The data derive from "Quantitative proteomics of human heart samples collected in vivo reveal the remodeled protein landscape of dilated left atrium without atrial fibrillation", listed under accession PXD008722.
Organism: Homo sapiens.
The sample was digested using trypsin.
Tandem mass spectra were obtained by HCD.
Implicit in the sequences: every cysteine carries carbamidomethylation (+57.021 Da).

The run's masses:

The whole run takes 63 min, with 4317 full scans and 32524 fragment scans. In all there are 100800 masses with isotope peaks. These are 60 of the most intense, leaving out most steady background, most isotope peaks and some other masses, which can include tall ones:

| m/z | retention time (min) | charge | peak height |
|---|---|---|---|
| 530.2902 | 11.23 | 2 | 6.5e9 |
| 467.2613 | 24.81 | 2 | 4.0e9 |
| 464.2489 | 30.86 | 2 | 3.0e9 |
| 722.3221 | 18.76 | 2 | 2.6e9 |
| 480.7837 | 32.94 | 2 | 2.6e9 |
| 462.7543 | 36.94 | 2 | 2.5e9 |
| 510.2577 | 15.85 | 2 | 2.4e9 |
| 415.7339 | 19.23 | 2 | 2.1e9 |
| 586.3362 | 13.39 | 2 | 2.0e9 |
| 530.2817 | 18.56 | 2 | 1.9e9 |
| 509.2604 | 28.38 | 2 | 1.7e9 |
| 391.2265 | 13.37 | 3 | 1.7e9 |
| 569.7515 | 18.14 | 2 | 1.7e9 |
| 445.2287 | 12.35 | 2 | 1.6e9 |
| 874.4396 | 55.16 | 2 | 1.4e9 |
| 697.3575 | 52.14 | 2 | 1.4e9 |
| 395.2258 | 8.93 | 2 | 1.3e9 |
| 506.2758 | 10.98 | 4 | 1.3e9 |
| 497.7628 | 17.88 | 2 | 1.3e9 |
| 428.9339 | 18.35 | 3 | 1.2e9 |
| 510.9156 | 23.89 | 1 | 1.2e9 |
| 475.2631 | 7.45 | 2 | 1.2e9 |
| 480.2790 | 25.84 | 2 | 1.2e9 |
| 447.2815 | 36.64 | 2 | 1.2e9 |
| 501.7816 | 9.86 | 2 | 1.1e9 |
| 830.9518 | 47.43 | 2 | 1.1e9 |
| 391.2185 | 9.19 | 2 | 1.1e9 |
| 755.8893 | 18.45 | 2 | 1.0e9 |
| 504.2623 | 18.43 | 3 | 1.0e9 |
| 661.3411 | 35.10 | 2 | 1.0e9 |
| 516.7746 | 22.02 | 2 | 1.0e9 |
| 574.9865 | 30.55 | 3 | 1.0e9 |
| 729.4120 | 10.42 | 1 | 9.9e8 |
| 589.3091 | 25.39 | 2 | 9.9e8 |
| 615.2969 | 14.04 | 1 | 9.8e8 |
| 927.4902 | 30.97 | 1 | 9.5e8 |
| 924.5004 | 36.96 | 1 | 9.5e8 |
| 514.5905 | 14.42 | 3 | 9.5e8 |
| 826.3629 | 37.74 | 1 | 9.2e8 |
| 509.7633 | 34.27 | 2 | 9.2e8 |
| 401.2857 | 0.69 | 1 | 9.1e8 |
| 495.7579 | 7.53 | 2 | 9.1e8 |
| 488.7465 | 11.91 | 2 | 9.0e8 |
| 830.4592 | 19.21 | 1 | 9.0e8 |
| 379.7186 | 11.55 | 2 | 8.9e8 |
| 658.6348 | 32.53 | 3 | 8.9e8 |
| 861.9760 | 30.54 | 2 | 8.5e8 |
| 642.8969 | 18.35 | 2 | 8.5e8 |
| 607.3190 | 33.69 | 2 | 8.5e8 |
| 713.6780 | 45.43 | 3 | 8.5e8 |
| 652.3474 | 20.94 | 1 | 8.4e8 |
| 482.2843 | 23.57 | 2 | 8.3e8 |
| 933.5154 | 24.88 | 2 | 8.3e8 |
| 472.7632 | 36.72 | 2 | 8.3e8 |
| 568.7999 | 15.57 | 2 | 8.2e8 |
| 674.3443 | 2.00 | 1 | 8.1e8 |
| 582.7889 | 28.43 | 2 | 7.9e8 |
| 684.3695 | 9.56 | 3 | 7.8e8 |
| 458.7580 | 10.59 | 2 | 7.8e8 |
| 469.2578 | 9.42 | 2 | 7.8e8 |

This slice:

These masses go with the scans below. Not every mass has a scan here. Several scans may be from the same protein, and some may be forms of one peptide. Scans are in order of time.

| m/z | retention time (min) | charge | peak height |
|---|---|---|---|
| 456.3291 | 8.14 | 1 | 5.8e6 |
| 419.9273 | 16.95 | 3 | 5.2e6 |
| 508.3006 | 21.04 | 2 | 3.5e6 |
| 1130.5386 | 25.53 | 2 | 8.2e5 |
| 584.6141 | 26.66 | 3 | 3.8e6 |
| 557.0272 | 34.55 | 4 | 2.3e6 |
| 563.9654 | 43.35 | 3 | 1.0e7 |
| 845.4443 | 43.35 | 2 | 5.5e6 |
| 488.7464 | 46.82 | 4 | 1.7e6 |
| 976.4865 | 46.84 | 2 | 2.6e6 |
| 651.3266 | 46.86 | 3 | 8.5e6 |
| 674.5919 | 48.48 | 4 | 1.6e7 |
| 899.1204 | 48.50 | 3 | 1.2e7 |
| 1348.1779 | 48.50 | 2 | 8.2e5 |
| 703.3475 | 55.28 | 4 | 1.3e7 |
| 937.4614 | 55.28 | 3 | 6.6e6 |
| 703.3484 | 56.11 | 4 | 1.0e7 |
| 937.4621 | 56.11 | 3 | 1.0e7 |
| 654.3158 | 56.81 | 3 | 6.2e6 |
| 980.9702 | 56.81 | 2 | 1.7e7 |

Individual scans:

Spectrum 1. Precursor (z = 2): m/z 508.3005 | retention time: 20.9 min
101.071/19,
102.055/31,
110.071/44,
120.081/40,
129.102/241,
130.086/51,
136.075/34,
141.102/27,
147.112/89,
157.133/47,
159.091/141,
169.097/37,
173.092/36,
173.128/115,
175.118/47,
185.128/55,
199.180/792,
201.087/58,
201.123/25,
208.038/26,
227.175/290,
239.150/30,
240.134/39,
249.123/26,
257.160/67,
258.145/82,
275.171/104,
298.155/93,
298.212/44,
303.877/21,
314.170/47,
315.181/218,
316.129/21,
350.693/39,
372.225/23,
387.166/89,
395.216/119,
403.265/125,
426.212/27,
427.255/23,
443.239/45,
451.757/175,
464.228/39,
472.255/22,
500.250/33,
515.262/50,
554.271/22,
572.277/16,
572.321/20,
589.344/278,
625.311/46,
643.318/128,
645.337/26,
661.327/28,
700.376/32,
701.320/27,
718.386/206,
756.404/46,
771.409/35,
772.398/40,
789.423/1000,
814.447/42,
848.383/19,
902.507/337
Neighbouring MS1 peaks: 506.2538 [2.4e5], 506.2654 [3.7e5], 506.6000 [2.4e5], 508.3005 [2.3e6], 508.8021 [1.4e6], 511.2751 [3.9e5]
ID: ILAEWKQK
Certainty: firm, 99%
Peak identities:
101.071/19 Imm-Q,
102.055/31 Imm-E,
110.071/44 n/a,
120.081/40 n/a,
129.102/241 y1-H2O,
130.086/51 y1-NH3,
136.075/34 n/a,
141.102/27 n/a,
147.112/89 y1,
157.133/47 LA-CO internal,
159.091/141 Imm-W,
169.097/37 n/a,
173.092/36 AE-CO internal,
173.128/115 n/a,
175.118/47 n/a,
185.128/55 LA internal,
199.180/792 a2,
201.087/58 AE internal,
201.123/25 n/a,
208.038/26 n/a,
227.175/290 b2,
239.150/30 n/a,
240.134/39 n/a,
249.123/26 n/a,
257.160/67 y2-H2O,
258.145/82 y2-NH3,
275.171/104 y2,
298.155/93 n/a,
298.212/44 b3,
303.877/21 n/a,
314.170/47 LAE internal,
315.181/218 WK internal,
316.129/21 EW internal,
350.693/39 y5-H2O++,
372.225/23 n/a,
387.166/89 AEW internal,
395.216/119 y6++,
403.265/125 y3,
426.212/27 n/a,
427.255/23 b4,
443.239/45 WKQ internal,
451.757/175 y7++,
464.228/39 n/a,
472.255/22 n/a,
500.250/33 LAEW internal,
515.262/50 AEWK internal,
554.271/22 n/a,
572.277/16 EWKQ internal,
572.321/20 y4-NH3,
589.344/278 y4,
625.311/46 n/a,
643.318/128 n/a,
645.337/26 n/a,
661.327/28 n/a,
700.376/32 y5-H2O,
701.320/27 n/a,
718.386/206 y5,
756.404/46 n/a,
771.409/35 y6-H2O,
772.398/40 y6-NH3,
789.423/1000 y6,
814.447/42 n/a,
848.383/19 n/a,
902.507/337 y7

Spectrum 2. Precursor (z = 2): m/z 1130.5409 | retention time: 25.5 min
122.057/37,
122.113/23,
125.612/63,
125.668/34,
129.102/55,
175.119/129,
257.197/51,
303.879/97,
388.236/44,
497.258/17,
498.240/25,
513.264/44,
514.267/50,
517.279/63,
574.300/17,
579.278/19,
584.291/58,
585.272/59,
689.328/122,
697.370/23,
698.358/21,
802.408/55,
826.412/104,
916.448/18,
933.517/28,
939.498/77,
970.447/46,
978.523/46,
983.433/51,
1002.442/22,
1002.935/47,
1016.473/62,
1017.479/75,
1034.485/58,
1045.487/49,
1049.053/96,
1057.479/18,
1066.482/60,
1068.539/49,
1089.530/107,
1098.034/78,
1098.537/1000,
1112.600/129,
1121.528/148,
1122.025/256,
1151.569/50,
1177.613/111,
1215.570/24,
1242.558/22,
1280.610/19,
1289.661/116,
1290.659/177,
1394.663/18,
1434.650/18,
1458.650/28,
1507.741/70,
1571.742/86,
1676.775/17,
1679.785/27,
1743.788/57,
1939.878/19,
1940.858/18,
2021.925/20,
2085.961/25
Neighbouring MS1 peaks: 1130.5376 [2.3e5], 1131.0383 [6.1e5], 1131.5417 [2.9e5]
ID: KKMEGDLNEM[+15.9949]EIQLSHAN[+0.9840]R
Certainty: fair, 75%
Also possible: KKMEGDLNEM[+15.9949]EIQ[+0.9840]LSHANR, speculative, 25%
Peak identities for the leading candidate:
122.057/37 n/a,
122.113/23 n/a,
125.612/63 n/a,
125.668/34 n/a,
129.102/55 n/a,
175.119/129 y1,
257.197/51 b2,
303.879/97 n/a,
388.236/44 b3,
497.258/17 n/a,
498.240/25 y4,
513.264/44 n/a,
514.267/50 n/a,
517.279/63 b4,
574.300/17 b5,
579.278/19 n/a,
584.291/58 n/a,
585.272/59 y5,
689.328/122 b6,
697.370/23 n/a,
698.358/21 y6,
802.408/55 b7,
826.412/104 y7,
916.448/18 b8,
933.517/28 n/a,
939.498/77 y8,
970.447/46 y17-CH4SO++,
978.523/46 n/a,
983.433/51 n/a,
1002.442/22 y17++,
1002.935/47 y17++ iso1,
1016.473/62 n/a,
1017.479/75 n/a,
1034.485/58 b18-H2O++,
1045.487/49 b9,
1049.053/96 n/a,
1057.479/18 y18-H2O++,
1066.482/60 y18++,
1068.539/49 y9,
1089.530/107 n/a,
1098.034/78 n/a,
1098.537/1000 prec-CH4SO++,
1112.600/129 n/a,
1121.528/148 prec-H2O++,
1122.025/256 prec-NH3++,
1151.569/50 y10-CH4SO,
1177.613/111 n/a,
1215.570/24 y10,
1242.558/22 n/a,
1280.610/19 y11-CH4SO,
1289.661/116 n/a,
1290.659/177 n/a,
1394.663/18 y12-CH4SO,
1434.650/18 b12,
1458.650/28 y12,
1507.741/70 y13-CH4SO,
1571.742/86 y13,
1676.775/17 n/a,
1679.785/27 y15-CH4SO,
1743.788/57 y15,
1939.878/19 y17-CH4SO,
1940.858/18 n/a,
2021.925/20 n/a,
2085.961/25 b18

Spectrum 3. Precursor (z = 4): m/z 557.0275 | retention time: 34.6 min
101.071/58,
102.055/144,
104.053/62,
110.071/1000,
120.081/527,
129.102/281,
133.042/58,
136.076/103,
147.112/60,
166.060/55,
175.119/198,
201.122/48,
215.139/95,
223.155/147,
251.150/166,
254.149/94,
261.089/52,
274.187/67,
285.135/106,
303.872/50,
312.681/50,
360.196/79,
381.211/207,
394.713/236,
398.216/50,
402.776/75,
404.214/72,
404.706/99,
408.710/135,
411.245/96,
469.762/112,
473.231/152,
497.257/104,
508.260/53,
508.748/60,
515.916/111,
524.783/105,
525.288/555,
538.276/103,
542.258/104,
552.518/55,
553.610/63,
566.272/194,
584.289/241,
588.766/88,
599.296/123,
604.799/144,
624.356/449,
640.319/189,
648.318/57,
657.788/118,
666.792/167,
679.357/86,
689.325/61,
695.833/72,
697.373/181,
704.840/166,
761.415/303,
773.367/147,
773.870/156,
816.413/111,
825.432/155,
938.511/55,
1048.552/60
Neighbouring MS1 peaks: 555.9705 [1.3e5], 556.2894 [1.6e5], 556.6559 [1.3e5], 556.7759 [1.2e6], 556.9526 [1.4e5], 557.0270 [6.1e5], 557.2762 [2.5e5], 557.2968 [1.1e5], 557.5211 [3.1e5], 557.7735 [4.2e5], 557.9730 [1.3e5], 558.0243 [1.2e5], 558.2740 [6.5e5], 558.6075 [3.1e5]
ID: no confident match

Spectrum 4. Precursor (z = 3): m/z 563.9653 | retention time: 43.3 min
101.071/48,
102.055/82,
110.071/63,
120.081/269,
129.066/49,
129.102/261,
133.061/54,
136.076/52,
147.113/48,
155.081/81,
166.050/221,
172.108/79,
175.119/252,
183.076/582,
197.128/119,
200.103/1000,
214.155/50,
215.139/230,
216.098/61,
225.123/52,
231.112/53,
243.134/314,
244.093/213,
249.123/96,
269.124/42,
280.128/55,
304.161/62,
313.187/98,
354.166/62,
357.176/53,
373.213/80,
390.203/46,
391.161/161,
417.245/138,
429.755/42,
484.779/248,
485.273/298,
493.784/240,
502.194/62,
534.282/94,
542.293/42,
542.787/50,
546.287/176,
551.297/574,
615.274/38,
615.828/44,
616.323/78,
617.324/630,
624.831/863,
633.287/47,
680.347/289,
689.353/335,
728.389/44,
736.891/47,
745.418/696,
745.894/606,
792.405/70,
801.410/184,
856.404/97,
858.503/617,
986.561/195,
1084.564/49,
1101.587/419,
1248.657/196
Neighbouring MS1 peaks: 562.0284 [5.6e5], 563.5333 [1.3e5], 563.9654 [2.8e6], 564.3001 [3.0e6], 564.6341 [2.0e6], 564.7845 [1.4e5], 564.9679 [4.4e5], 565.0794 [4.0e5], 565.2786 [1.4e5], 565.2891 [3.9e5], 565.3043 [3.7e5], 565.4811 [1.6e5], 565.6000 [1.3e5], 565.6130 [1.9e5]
ID: AQLEFN[+0.9840]QIKAEIER
Certainty: firm, 99%
Peak identities:
101.071/48 Imm-Q,
102.055/82 Imm-E,
110.071/63 n/a,
120.081/269 Imm-F,
129.066/49 n/a,
129.102/261 n/a,
133.061/54 n/a,
136.076/52 n/a,
147.113/48 n/a,
155.081/81 n/a,
166.050/221 n/a,
172.108/79 a2,
175.119/252 y1,
183.076/582 b2-NH3,
197.128/119 n/a,
200.103/1000 b2,
214.155/50 n/a,
215.139/230 LE-CO internal,
216.098/61 N[+0.9840]Q-CO internal,
225.123/52 LE-H2O internal,
231.112/53 n/a,
243.134/314 LE internal,
244.093/213 N[+0.9840]Q internal,
249.123/96 n/a,
269.124/42 n/a,
280.128/55 n/a,
304.161/62 y2,
313.187/98 b3,
354.166/62 n/a,
357.176/53 N[+0.9840]QI internal,
373.213/80 y6++,
390.203/46 LEF internal,
391.161/161 FN[+0.9840]Q internal,
417.245/138 y3,
429.755/42 y7++,
484.779/248 y8-H2O++,
485.273/298 y8-NH3++,
493.784/240 y8++,
502.194/62 n/a,
534.282/94 n/a,
542.293/42 y9-H2O++,
542.787/50 y9-NH3++,
546.287/176 y4,
551.297/574 y9++,
615.274/38 n/a,
615.828/44 y10-H2O++,
616.323/78 y10-NH3++,
617.324/630 y5,
624.831/863 y10++,
633.287/47 n/a,
680.347/289 y11-H2O++,
689.353/335 y11++,
728.389/44 y6-NH3,
736.891/47 y12-H2O++,
745.418/696 y6,
745.894/606 y12++,
792.405/70 n/a,
801.410/184 y13-NH3++,
856.404/97 n/a,
858.503/617 y7,
986.561/195 y8,
1084.564/49 y9-NH3,
1101.587/419 y9,
1248.657/196 y10

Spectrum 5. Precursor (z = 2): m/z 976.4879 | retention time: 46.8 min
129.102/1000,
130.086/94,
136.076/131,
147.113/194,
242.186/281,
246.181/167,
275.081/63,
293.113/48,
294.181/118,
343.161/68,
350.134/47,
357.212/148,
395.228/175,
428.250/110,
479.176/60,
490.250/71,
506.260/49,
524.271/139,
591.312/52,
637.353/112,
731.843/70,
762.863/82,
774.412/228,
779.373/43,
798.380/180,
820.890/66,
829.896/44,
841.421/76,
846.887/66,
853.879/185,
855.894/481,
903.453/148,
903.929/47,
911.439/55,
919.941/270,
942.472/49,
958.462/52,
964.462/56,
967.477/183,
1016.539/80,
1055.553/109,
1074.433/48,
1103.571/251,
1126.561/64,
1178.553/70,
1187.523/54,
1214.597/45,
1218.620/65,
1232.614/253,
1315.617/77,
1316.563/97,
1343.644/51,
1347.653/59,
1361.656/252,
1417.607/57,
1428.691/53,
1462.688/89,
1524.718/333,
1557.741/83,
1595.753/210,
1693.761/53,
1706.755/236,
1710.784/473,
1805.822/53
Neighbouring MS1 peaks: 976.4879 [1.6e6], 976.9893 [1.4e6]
ID: LKN[+0.9840]AYEESLEHLETFK
Certainty: firm, 99%
Peak identities:
129.102/1000 y1-H2O,
130.086/94 y1-NH3,
136.076/131 Imm-Y,
147.113/194 y1,
242.186/281 b2,
246.181/167 n/a,
275.081/63 n/a,
293.113/48 YE internal,
294.181/118 y2,
343.161/68 n/a,
350.134/47 N[+0.9840]AY internal,
357.212/148 b3,
395.228/175 y3,
428.250/110 b4,
479.176/60 N[+0.9840]AYE internal,
490.250/71 n/a,
506.260/49 y4-H2O,
524.271/139 y4,
591.312/52 b5,
637.353/112 y5,
731.843/70 n/a,
762.863/82 y12++,
774.412/228 y6,
779.373/43 b13++,
798.380/180 y13++,
820.890/66 b14-H2O++,
829.896/44 b14++,
841.421/76 n/a,
846.887/66 y14-H2O++,
853.879/185 n/a,
855.894/481 y14++,
903.453/148 y7,
903.929/47 n/a,
911.439/55 n/a,
919.941/270 y15++,
942.472/49 n/a,
958.462/52 n/a,
964.462/56 n/a,
967.477/183 prec-H2O++,
1016.539/80 y8,
1055.553/109 n/a,
1074.433/48 n/a,
1103.571/251 y9,
1126.561/64 n/a,
1178.553/70 b10,
1187.523/54 n/a,
1214.597/45 y10-H2O,
1218.620/65 n/a,
1232.614/253 y10,
1315.617/77 b11,
1316.563/97 n/a,
1343.644/51 y11-H2O,
1347.653/59 n/a,
1361.656/252 y11,
1417.607/57 n/a,
1428.691/53 b12,
1462.688/89 n/a,
1524.718/333 y12,
1557.741/83 b13,
1595.753/210 y13,
1693.761/53 y14-NH3,
1706.755/236 n/a,
1710.784/473 y14,
1805.822/53 n/a

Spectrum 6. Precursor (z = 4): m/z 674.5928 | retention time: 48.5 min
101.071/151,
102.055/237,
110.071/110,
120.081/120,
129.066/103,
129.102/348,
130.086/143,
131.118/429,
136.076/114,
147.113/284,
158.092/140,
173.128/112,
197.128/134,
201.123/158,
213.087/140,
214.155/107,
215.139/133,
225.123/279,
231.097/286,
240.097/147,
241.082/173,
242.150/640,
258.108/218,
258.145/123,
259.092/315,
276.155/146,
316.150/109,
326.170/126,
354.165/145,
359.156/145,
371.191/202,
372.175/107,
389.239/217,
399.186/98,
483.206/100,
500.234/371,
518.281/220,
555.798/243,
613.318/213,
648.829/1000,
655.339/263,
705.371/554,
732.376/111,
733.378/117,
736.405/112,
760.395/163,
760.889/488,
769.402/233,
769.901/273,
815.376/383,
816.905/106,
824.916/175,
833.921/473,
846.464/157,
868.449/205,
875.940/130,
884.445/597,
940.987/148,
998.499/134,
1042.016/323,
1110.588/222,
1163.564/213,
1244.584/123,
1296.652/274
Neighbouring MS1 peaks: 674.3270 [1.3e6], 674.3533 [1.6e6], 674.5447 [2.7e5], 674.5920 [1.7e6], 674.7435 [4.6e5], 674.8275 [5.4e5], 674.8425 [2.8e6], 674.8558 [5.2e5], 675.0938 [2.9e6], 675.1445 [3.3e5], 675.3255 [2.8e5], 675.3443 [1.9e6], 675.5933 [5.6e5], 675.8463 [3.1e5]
ID: LQEEISDLTEQLGEGGKNVHELEK
Certainty: firm, 99%
Peak identities:
101.071/151 Imm-Q,
102.055/237 Imm-E,
110.071/110 Imm-H,
120.081/120 n/a,
129.066/103 n/a,
129.102/348 y1-H2O,
130.086/143 y1-NH3,
131.118/429 n/a,
136.076/114 n/a,
147.113/284 y1,
158.092/140 n/a,
173.128/112 IS-CO internal,
197.128/134 LT-H2O internal,
201.123/158 IS internal,
213.087/140 TE-H2O internal,
214.155/107 a2,
215.139/133 LT internal,
225.123/279 b2-NH3,
231.097/286 TE internal,
240.097/147 QE-H2O internal,
241.082/173 EE-H2O internal,
242.150/640 b2,
258.108/218 QE internal,
258.145/123 y2-H2O,
259.092/315 EE internal,
276.155/146 y2,
316.150/109 ISD internal,
326.170/126 n/a,
354.165/145 b3-NH3,
359.156/145 TEQ internal,
371.191/202 b3,
372.175/107 EEI internal,
389.239/217 y3,
399.186/98 n/a,
483.206/100 b4-NH3,
500.234/371 b4,
518.281/220 y4,
555.798/243 y10++,
613.318/213 b5,
648.829/1000 y12++,
655.339/263 y5,
705.371/554 y13++,
732.376/111 n/a,
733.378/117 n/a,
736.405/112 n/a,
760.395/163 y14-H2O++,
760.889/488 y14-NH3++,
769.402/233 y14++,
769.901/273 y14++ iso1,
815.376/383 b7,
816.905/106 n/a,
824.916/175 y15-H2O++,
833.921/473 y15++,
846.464/157 n/a,
868.449/205 y7,
875.940/130 y16-NH3++,
884.445/597 y16++,
940.987/148 y17++,
998.499/134 y18++,
1042.016/323 y19++,
1110.588/222 y10,
1163.564/213 n/a,
1244.584/123 n/a,
1296.652/274 y12

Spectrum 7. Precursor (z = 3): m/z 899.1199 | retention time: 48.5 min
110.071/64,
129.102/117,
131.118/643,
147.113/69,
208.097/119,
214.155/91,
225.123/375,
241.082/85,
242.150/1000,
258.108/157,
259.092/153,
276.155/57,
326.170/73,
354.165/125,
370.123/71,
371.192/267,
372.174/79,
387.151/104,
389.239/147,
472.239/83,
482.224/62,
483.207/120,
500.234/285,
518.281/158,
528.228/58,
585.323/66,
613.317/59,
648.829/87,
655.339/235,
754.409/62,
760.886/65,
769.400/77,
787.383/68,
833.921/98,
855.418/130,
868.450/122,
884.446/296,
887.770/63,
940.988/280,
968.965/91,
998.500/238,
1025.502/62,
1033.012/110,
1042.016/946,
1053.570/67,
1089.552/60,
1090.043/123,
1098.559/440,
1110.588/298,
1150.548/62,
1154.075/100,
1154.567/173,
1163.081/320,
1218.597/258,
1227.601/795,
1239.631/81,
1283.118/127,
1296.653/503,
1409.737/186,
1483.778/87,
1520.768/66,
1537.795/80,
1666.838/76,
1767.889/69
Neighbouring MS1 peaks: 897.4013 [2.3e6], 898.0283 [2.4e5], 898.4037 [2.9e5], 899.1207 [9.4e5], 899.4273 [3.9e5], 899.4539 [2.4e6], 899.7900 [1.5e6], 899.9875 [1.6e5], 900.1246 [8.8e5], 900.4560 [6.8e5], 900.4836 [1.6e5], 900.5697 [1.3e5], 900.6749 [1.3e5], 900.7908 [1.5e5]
Same neutral mass as scan 6, in a different charge state and at about the same time. The peaks in common include that scan's y12, y12++, y14++, y15++, y16++, y17++, y18++ and y19++.
ID: LQEEISDLTEQLGEGGKNVHELEK
Certainty: firm, 99%
Peak identities:
110.071/64 Imm-H,
129.102/117 y1-H2O,
131.118/643 n/a,
147.113/69 y1,
208.097/119 n/a,
214.155/91 a2,
225.123/375 b2-NH3,
241.082/85 EE-H2O internal,
242.150/1000 b2,
258.108/157 QE internal,
259.092/153 EE internal,
276.155/57 y2,
326.170/73 n/a,
354.165/125 b3-NH3,
370.123/71 n/a,
371.192/267 b3,
372.174/79 EEI internal,
387.151/104 QEE internal,
389.239/147 y3,
472.239/83 a4,
482.224/62 b4-H2O,
483.207/120 b4-NH3,
500.234/285 b4,
518.281/158 y4,
528.228/58 n/a,
585.323/66 a5,
613.317/59 b5,
648.829/87 y12++,
655.339/235 y5,
754.409/62 y6,
760.886/65 y14-NH3++,
769.400/77 y14++,
787.383/68 n/a,
833.921/98 y15++,
855.418/130 n/a,
868.450/122 y7,
884.446/296 y16++,
887.770/63 n/a,
940.988/280 y17++,
968.965/91 n/a,
998.500/238 y18++,
1025.502/62 n/a,
1033.012/110 y19-H2O++,
1042.016/946 y19++,
1053.570/67 y9,
1089.552/60 n/a,
1090.043/123 y20-NH3++,
1098.559/440 y20++,
1110.588/298 y10,
1150.548/62 n/a,
1154.075/100 n/a,
1154.567/173 y21-NH3++,
1163.081/320 y21++,
1218.597/258 y22-H2O++,
1227.601/795 y22++,
1239.631/81 y11,
1283.118/127 y23-NH3++,
1296.653/503 y12,
1409.737/186 y13,
1483.778/87 n/a,
1520.768/66 y14-NH3,
1537.795/80 y14,
1666.838/76 y15,
1767.889/69 y16

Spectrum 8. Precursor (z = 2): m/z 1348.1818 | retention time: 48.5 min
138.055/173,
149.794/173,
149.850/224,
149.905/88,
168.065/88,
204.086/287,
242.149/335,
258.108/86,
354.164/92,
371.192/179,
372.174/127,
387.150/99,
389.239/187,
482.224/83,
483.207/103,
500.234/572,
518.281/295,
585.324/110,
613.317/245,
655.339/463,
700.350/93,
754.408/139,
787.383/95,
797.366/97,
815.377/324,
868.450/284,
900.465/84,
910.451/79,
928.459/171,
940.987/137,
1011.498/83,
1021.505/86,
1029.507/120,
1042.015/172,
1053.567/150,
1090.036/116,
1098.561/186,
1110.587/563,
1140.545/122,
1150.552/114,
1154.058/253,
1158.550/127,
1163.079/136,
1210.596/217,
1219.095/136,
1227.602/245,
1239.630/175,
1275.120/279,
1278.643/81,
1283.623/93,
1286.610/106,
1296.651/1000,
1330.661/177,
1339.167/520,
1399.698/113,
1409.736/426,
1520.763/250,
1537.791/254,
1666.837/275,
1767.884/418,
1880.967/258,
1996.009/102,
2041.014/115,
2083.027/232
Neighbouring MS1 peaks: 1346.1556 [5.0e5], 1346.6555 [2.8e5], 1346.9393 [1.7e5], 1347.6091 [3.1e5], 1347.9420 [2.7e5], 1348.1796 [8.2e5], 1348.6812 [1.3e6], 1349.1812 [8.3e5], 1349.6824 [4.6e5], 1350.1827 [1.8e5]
Same neutral mass as scan 6, in a different charge state and at about the same time. The peaks in common include scan 6's y3, y4, y5, y7, y10, y12, y17++ and y19++.
ID: LQEEISDLTEQLGEGGKNVHELEK
Certainty: good, 90%
Peak identities:
138.055/173 n/a,
149.794/173 n/a,
149.850/224 n/a,
149.905/88 n/a,
168.065/88 n/a,
204.086/287 n/a,
242.149/335 b2,
258.108/86 QE internal,
354.164/92 b3-NH3,
371.192/179 b3,
372.174/127 EEI internal,
387.150/99 QEE internal,
389.239/187 y3,
482.224/83 b4-H2O,
483.207/103 b4-NH3,
500.234/572 b4,
518.281/295 y4,
585.324/110 a5,
613.317/245 b5,
655.339/463 y5,
700.350/93 b6,
754.408/139 y6,
787.383/95 a7,
797.366/97 b7-H2O,
815.377/324 b7,
868.450/284 y7,
900.465/84 a8,
910.451/79 b8-H2O,
928.459/171 b8,
940.987/137 y17++,
1011.498/83 b9-H2O,
1021.505/86 n/a,
1029.507/120 b9,
1042.015/172 y19++,
1053.567/150 y9,
1090.036/116 y20-NH3++,
1098.561/186 y20++,
1110.587/563 y10,
1140.545/122 b10-H2O,
1150.552/114 n/a,
1154.058/253 b21++,
1158.550/127 b10,
1163.079/136 y21++,
1210.596/217 b22++,
1219.095/136 y22-NH3++,
1227.602/245 y22++,
1239.630/175 y11,
1275.120/279 b23++,
1278.643/81 y12-H2O,
1283.623/93 n/a,
1286.610/106 b11,
1296.651/1000 y12,
1330.661/177 n/a,
1339.167/520 prec-H2O++,
1399.698/113 b12,
1409.736/426 y13,
1520.763/250 y14-NH3,
1537.791/254 y14,
1666.837/275 y15,
1767.884/418 y16,
1880.967/258 y17,
1996.009/102 y18,
2041.014/115 b19,
2083.027/232 y19

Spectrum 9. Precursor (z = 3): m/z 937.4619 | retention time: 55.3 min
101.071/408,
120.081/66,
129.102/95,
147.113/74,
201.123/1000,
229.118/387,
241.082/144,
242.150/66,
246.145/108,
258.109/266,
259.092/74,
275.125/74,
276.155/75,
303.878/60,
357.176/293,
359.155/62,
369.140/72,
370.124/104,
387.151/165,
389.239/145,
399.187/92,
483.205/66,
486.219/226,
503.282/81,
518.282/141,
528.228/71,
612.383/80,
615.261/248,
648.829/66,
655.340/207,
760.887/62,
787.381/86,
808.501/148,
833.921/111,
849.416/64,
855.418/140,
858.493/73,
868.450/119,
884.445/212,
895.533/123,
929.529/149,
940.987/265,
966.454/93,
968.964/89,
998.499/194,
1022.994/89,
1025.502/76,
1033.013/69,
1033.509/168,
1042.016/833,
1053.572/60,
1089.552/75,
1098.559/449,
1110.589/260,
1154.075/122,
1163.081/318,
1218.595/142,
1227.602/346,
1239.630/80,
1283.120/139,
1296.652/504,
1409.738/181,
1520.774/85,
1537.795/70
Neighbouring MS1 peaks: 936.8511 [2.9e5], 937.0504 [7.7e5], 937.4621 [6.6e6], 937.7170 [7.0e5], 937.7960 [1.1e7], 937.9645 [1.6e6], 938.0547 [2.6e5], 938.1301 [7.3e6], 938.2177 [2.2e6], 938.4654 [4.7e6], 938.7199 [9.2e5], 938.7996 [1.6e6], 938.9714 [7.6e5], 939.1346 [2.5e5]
Relative to scan 8, this peptide measures about 115.01 Da heavier. Recurring here: scan 8's y12, y13, y14, y17++, y19++, y20++, y21++ and y22++. Shifted by that mass: that scan's b3 to 486.219 (b4 here), b4 to 615.261 (b5 here).
ID: N[+0.9840]LQEEISDLTEQLGEGGKNVHELEK
Certainty: firm, 98%
Peak identities:
101.071/408 Imm-Q,
120.081/66 n/a,
129.102/95 y1-H2O,
147.113/74 y1,
201.123/1000 a2,
229.118/387 b2,
241.082/144 EE-H2O internal,
242.150/66 LQ internal,
246.145/108 n/a,
258.109/266 QE internal,
259.092/74 EE internal,
275.125/74 n/a,
276.155/75 y2,
303.878/60 n/a,
357.176/293 b3,
359.155/62 TEQ internal,
369.140/72 QEE-H2O internal,
370.124/104 n/a,
387.151/165 QEE internal,
389.239/145 y3,
399.187/92 n/a,
483.205/66 n/a,
486.219/226 b4,
503.282/81 n/a,
518.282/141 y4,
528.228/71 n/a,
612.383/80 n/a,
615.261/248 b5,
648.829/66 y12++,
655.340/207 y5,
760.887/62 y14-NH3++,
787.381/86 n/a,
808.501/148 n/a,
833.921/111 y15++,
849.416/64 n/a,
855.418/140 n/a,
858.493/73 n/a,
868.450/119 y7,
884.445/212 y16++,
895.533/123 n/a,
929.529/149 n/a,
940.987/265 y17++,
966.454/93 n/a,
968.964/89 n/a,
998.499/194 y18++,
1022.994/89 n/a,
1025.502/76 n/a,
1033.013/69 y19-H2O++,
1033.509/168 y19-NH3++,
1042.016/833 y19++,
1053.572/60 y9,
1089.552/75 y20-H2O++,
1098.559/449 y20++,
1110.589/260 y10,
1154.075/122 y21-H2O++,
1163.081/318 y21++,
1218.595/142 y22-H2O++,
1227.602/346 y22++,
1239.630/80 y11,
1283.120/139 y23-NH3++,
1296.652/504 y12,
1409.738/181 y13,
1520.774/85 y14-NH3,
1537.795/70 y14

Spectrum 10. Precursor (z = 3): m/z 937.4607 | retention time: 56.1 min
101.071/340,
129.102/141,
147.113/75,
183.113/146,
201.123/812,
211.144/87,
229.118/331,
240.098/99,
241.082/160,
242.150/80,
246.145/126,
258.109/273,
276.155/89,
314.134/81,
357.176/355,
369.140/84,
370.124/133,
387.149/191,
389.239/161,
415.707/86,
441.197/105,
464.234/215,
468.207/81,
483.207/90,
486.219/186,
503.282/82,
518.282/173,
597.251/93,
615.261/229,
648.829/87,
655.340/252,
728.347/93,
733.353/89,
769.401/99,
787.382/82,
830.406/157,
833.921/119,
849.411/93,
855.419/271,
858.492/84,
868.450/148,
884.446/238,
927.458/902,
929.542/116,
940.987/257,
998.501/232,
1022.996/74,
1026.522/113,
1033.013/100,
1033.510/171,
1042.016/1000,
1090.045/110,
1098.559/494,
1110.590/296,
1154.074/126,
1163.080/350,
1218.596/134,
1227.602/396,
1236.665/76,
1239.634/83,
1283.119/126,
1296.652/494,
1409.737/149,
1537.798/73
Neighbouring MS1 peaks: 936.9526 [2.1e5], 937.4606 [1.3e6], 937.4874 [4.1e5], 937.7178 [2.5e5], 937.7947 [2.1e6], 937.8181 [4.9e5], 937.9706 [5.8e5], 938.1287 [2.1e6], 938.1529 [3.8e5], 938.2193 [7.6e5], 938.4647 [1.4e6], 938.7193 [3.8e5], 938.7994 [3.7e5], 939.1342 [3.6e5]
Same precursor as scan 9. The peaks in common include that scan's y15++, y16++, y17++, y18++, y19++, y20++, y21++ and y22++.
ID: N[+0.9840]LQEEISDLTEQLGEGGKNVHELEK
Certainty: firm, 98%
Peak identities:
101.071/340 Imm-Q,
129.102/141 y1-H2O,
147.113/75 y1,
183.113/146 n/a,
201.123/812 a2,
211.144/87 n/a,
229.118/331 b2,
240.098/99 QE-H2O internal,
241.082/160 n/a,
242.150/80 LQ internal,
246.145/126 n/a,
258.109/273 QE internal,
276.155/89 y2,
314.134/81 n/a,
357.176/355 b3,
369.140/84 QEE-H2O internal,
370.124/133 n/a,
387.149/191 QEE internal,
389.239/161 y3,
415.707/86 n/a,
441.197/105 n/a,
464.234/215 n/a,
468.207/81 b4-H2O,
483.207/90 n/a,
486.219/186 b4,
503.282/82 n/a,
518.282/173 y4,
597.251/93 b5-H2O,
615.261/229 b5,
648.829/87 y12++,
655.340/252 y5,
728.347/93 b6,
733.353/89 n/a,
769.401/99 y14++,
787.382/82 n/a,
830.406/157 n/a,
833.921/119 y15++,
849.411/93 n/a,
855.419/271 n/a,
858.492/84 n/a,
868.450/148 y7,
884.446/238 y16++,
927.458/902 n/a,
929.542/116 n/a,
940.987/257 y17++,
998.501/232 y18++,
1022.996/74 n/a,
1026.522/113 n/a,
1033.013/100 y19-H2O++,
1033.510/171 y19-NH3++,
1042.016/1000 y19++,
1090.045/110 y20-NH3++,
1098.559/494 y20++,
1110.590/296 y10,
1154.074/126 y21-H2O++,
1163.080/350 y21++,
1218.596/134 y22-H2O++,
1227.602/396 y22++,
1236.665/76 n/a,
1239.634/83 y11,
1283.119/126 y23-NH3++,
1296.652/494 y12,
1409.737/149 y13,
1537.798/73 y14

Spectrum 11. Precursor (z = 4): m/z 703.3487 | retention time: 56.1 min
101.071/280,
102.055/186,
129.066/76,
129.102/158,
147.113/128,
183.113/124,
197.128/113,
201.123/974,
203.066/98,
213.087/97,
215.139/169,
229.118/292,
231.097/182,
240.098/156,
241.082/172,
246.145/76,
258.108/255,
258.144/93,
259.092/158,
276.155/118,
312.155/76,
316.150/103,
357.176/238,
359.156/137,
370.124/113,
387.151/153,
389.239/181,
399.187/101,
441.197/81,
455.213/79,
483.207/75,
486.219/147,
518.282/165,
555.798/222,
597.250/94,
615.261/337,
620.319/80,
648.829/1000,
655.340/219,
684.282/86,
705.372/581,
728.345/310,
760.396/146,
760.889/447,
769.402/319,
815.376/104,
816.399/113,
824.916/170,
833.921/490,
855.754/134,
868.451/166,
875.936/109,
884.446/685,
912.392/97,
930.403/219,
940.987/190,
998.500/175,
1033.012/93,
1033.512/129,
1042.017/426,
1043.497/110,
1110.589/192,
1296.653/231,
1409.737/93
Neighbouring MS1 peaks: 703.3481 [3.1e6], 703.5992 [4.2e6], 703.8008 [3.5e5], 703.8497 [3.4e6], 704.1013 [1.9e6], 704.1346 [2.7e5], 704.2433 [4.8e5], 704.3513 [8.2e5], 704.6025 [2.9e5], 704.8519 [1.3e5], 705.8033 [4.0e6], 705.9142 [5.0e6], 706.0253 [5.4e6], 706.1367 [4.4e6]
The same neutral mass as scan 9, in a different charge state. The peaks in common include that scan's y12, y12++, y13, y15++, y16++, y17++, y18++ and y19++.
ID: N[+0.9840]LQEEISDLTEQLGEGGKNVHELEK
Certainty: firm, 98%
Peak identities:
101.071/280 Imm-Q,
102.055/186 Imm-E,
129.066/76 n/a,
129.102/158 y1-H2O,
147.113/128 y1,
183.113/124 n/a,
197.128/113 LT-H2O internal,
201.123/974 a2,
203.066/98 SD internal,
213.087/97 TE-H2O internal,
215.139/169 LT internal,
229.118/292 b2,
231.097/182 TE internal,
240.098/156 QE-H2O internal,
241.082/172 EE-H2O internal,
246.145/76 n/a,
258.108/255 QE internal,
258.144/93 y2-H2O,
259.092/158 EE internal,
276.155/118 y2,
312.155/76 n/a,
316.150/103 ISD internal,
357.176/238 b3,
359.156/137 TEQ internal,
370.124/113 n/a,
387.151/153 QEE internal,
389.239/181 y3,
399.187/101 n/a,
441.197/81 n/a,
455.213/79 n/a,
483.207/75 n/a,
486.219/147 b4,
518.282/165 y4,
555.798/222 y10++,
597.250/94 b5-H2O,
615.261/337 b5,
620.319/80 y11++,
648.829/1000 y12++,
655.340/219 y5,
684.282/86 n/a,
705.372/581 y13++,
728.345/310 b6,
760.396/146 y14-H2O++,
760.889/447 y14-NH3++,
769.402/319 y14++,
815.376/104 b7,
816.399/113 n/a,
824.916/170 y15-H2O++,
833.921/490 y15++,
855.754/134 n/a,
868.451/166 y7,
875.936/109 y16-NH3++,
884.446/685 y16++,
912.392/97 b8-H2O,
930.403/219 b8,
940.987/190 y17++,
998.500/175 y18++,
1033.012/93 y19-H2O++,
1033.512/129 y19-NH3++,
1042.017/426 y19++,
1043.497/110 b9,
1110.589/192 y10,
1296.653/231 y12,
1409.737/93 y13

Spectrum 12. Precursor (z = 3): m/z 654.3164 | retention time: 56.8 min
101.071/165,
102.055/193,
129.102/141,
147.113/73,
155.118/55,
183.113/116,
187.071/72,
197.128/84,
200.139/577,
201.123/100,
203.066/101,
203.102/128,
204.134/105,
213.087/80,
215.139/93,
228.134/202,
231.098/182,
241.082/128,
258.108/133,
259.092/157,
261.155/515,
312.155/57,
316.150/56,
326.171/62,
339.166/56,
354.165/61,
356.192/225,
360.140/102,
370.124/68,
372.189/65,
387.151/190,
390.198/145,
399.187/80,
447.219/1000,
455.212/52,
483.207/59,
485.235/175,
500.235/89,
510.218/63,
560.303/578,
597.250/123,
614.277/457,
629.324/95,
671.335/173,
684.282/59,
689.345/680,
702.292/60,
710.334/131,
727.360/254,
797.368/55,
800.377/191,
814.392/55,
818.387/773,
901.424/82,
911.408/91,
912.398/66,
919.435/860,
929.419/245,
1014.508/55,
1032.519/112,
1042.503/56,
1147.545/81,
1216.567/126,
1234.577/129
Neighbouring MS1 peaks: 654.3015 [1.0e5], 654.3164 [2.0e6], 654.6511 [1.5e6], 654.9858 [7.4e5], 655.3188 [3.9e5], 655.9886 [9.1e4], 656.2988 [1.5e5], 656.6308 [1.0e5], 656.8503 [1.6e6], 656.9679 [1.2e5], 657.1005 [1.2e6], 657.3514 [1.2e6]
Compared with scan 10, this peptide measures about 849.43 Da lighter. Recurring here: scan 10's y1. Moved by the same mass: scan 10's y10 to 261.155 (y3 here), y11 to 390.198 (y4 here), y12 to 447.219 (y5 here), y13 to 560.303 (y6 here).
ID: NLQEEISDLTEQ[+0.9840]LGEGGK
Certainty: firm, 99%
Peak identities:
101.071/165 Imm-Q,
102.055/193 Imm-E,
129.102/141 y1-H2O,
147.113/73 y1,
155.118/55 n/a,
183.113/116 IS-H2O internal,
187.071/72 GE internal,
197.128/84 LT-H2O internal,
200.139/577 a2,
201.123/100 IS internal,
203.066/101 SD internal,
203.102/128 TE-CO internal,
204.134/105 y2,
213.087/80 TE-H2O internal,
215.139/93 LT internal,
228.134/202 b2,
231.098/182 TE internal,
241.082/128 EE-H2O internal,
258.108/133 QE internal,
259.092/157 EE internal,
261.155/515 y3,
312.155/57 n/a,
316.150/56 ISD internal,
326.171/62 n/a,
339.166/56 b3-NH3,
354.165/61 n/a,
356.192/225 b3,
360.140/102 TEQ[+0.9840] internal,
370.124/68 n/a,
372.189/65 y4-H2O,
387.151/190 QEE internal,
390.198/145 y4,
399.187/80 n/a,
447.219/1000 y5,
455.212/52 n/a,
483.207/59 n/a,
485.235/175 b4,
500.235/89 LQEE internal,
510.218/63 n/a,
560.303/578 y6,
597.250/123 b5-NH3,
614.277/457 b5,
629.324/95 n/a,
671.335/173 y7-H2O,
684.282/59 n/a,
689.345/680 y7,
702.292/60 n/a,
710.334/131 b6-NH3,
727.360/254 b6,
797.368/55 b7-NH3,
800.377/191 y8-H2O,
814.392/55 b7,
818.387/773 y8,
901.424/82 y9-H2O,
911.408/91 b8-H2O,
912.398/66 b8-NH3,
919.435/860 y9,
929.419/245 b8,
1014.508/55 y10-H2O,
1032.519/112 y10,
1042.503/56 b9,
1147.545/81 y11,
1216.567/126 y12-H2O,
1234.577/129 y12

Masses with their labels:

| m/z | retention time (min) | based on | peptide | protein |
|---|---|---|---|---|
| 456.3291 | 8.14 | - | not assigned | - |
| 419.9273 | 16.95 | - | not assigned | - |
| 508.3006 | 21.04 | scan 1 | ILAEWKQK | MYH6 (or a close relative) |
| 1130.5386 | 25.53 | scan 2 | KKMEGDLNEM[+15.9949]EIQLSHAN[+0.9840]R (site uncertain) | MYH6 (or a close relative) |
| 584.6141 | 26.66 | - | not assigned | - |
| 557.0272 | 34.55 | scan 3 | not assigned | - |
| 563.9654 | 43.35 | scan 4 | AQLEFN[+0.9840]QIKAEIER | MYH6 (or a close relative) |
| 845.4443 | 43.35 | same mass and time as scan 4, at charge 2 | AQLEFN[+0.9840]QIKAEIER | MYH6 (or a close relative) |
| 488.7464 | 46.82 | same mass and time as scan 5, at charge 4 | LKN[+0.9840]AYEESLEHLETFK | MYH6 (or a close relative) |
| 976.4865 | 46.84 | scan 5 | LKN[+0.9840]AYEESLEHLETFK | MYH6 (or a close relative) |
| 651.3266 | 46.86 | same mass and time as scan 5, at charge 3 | LKN[+0.9840]AYEESLEHLETFK | MYH6 (or a close relative) |
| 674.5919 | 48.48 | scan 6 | LQEEISDLTEQLGEGGKNVHELEK | MYH6 |
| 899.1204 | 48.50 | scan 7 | LQEEISDLTEQLGEGGKNVHELEK | MYH6 |
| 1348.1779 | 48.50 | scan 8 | LQEEISDLTEQLGEGGKNVHELEK | MYH6 |
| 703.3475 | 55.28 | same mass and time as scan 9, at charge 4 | N[+0.9840]LQEEISDLTEQLGEGGKNVHELEK | MYH6 |
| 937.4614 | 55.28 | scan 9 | N[+0.9840]LQEEISDLTEQLGEGGKNVHELEK | MYH6 |
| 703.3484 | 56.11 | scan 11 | N[+0.9840]LQEEISDLTEQLGEGGKNVHELEK | MYH6 |
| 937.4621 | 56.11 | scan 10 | N[+0.9840]LQEEISDLTEQLGEGGKNVHELEK | MYH6 |
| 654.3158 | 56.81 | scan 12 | NLQEEISDLTEQ[+0.9840]LGEGGK | MYH6 |
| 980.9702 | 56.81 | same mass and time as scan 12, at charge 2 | NLQEEISDLTEQ[+0.9840]LGEGGK | MYH6 |

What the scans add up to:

- Scans 1, 2, 4, 5, 6, 7, 8, 9, 10, 11 and 12: 7 peptides of Myosin-6 (MYH6, P13533). These scans cover residues 1454-1461, 1486-1501, 1506-1530, 1563-1576 and 1618-1636 of its 1939 residues. 4 of the peptides could also come from a close relative.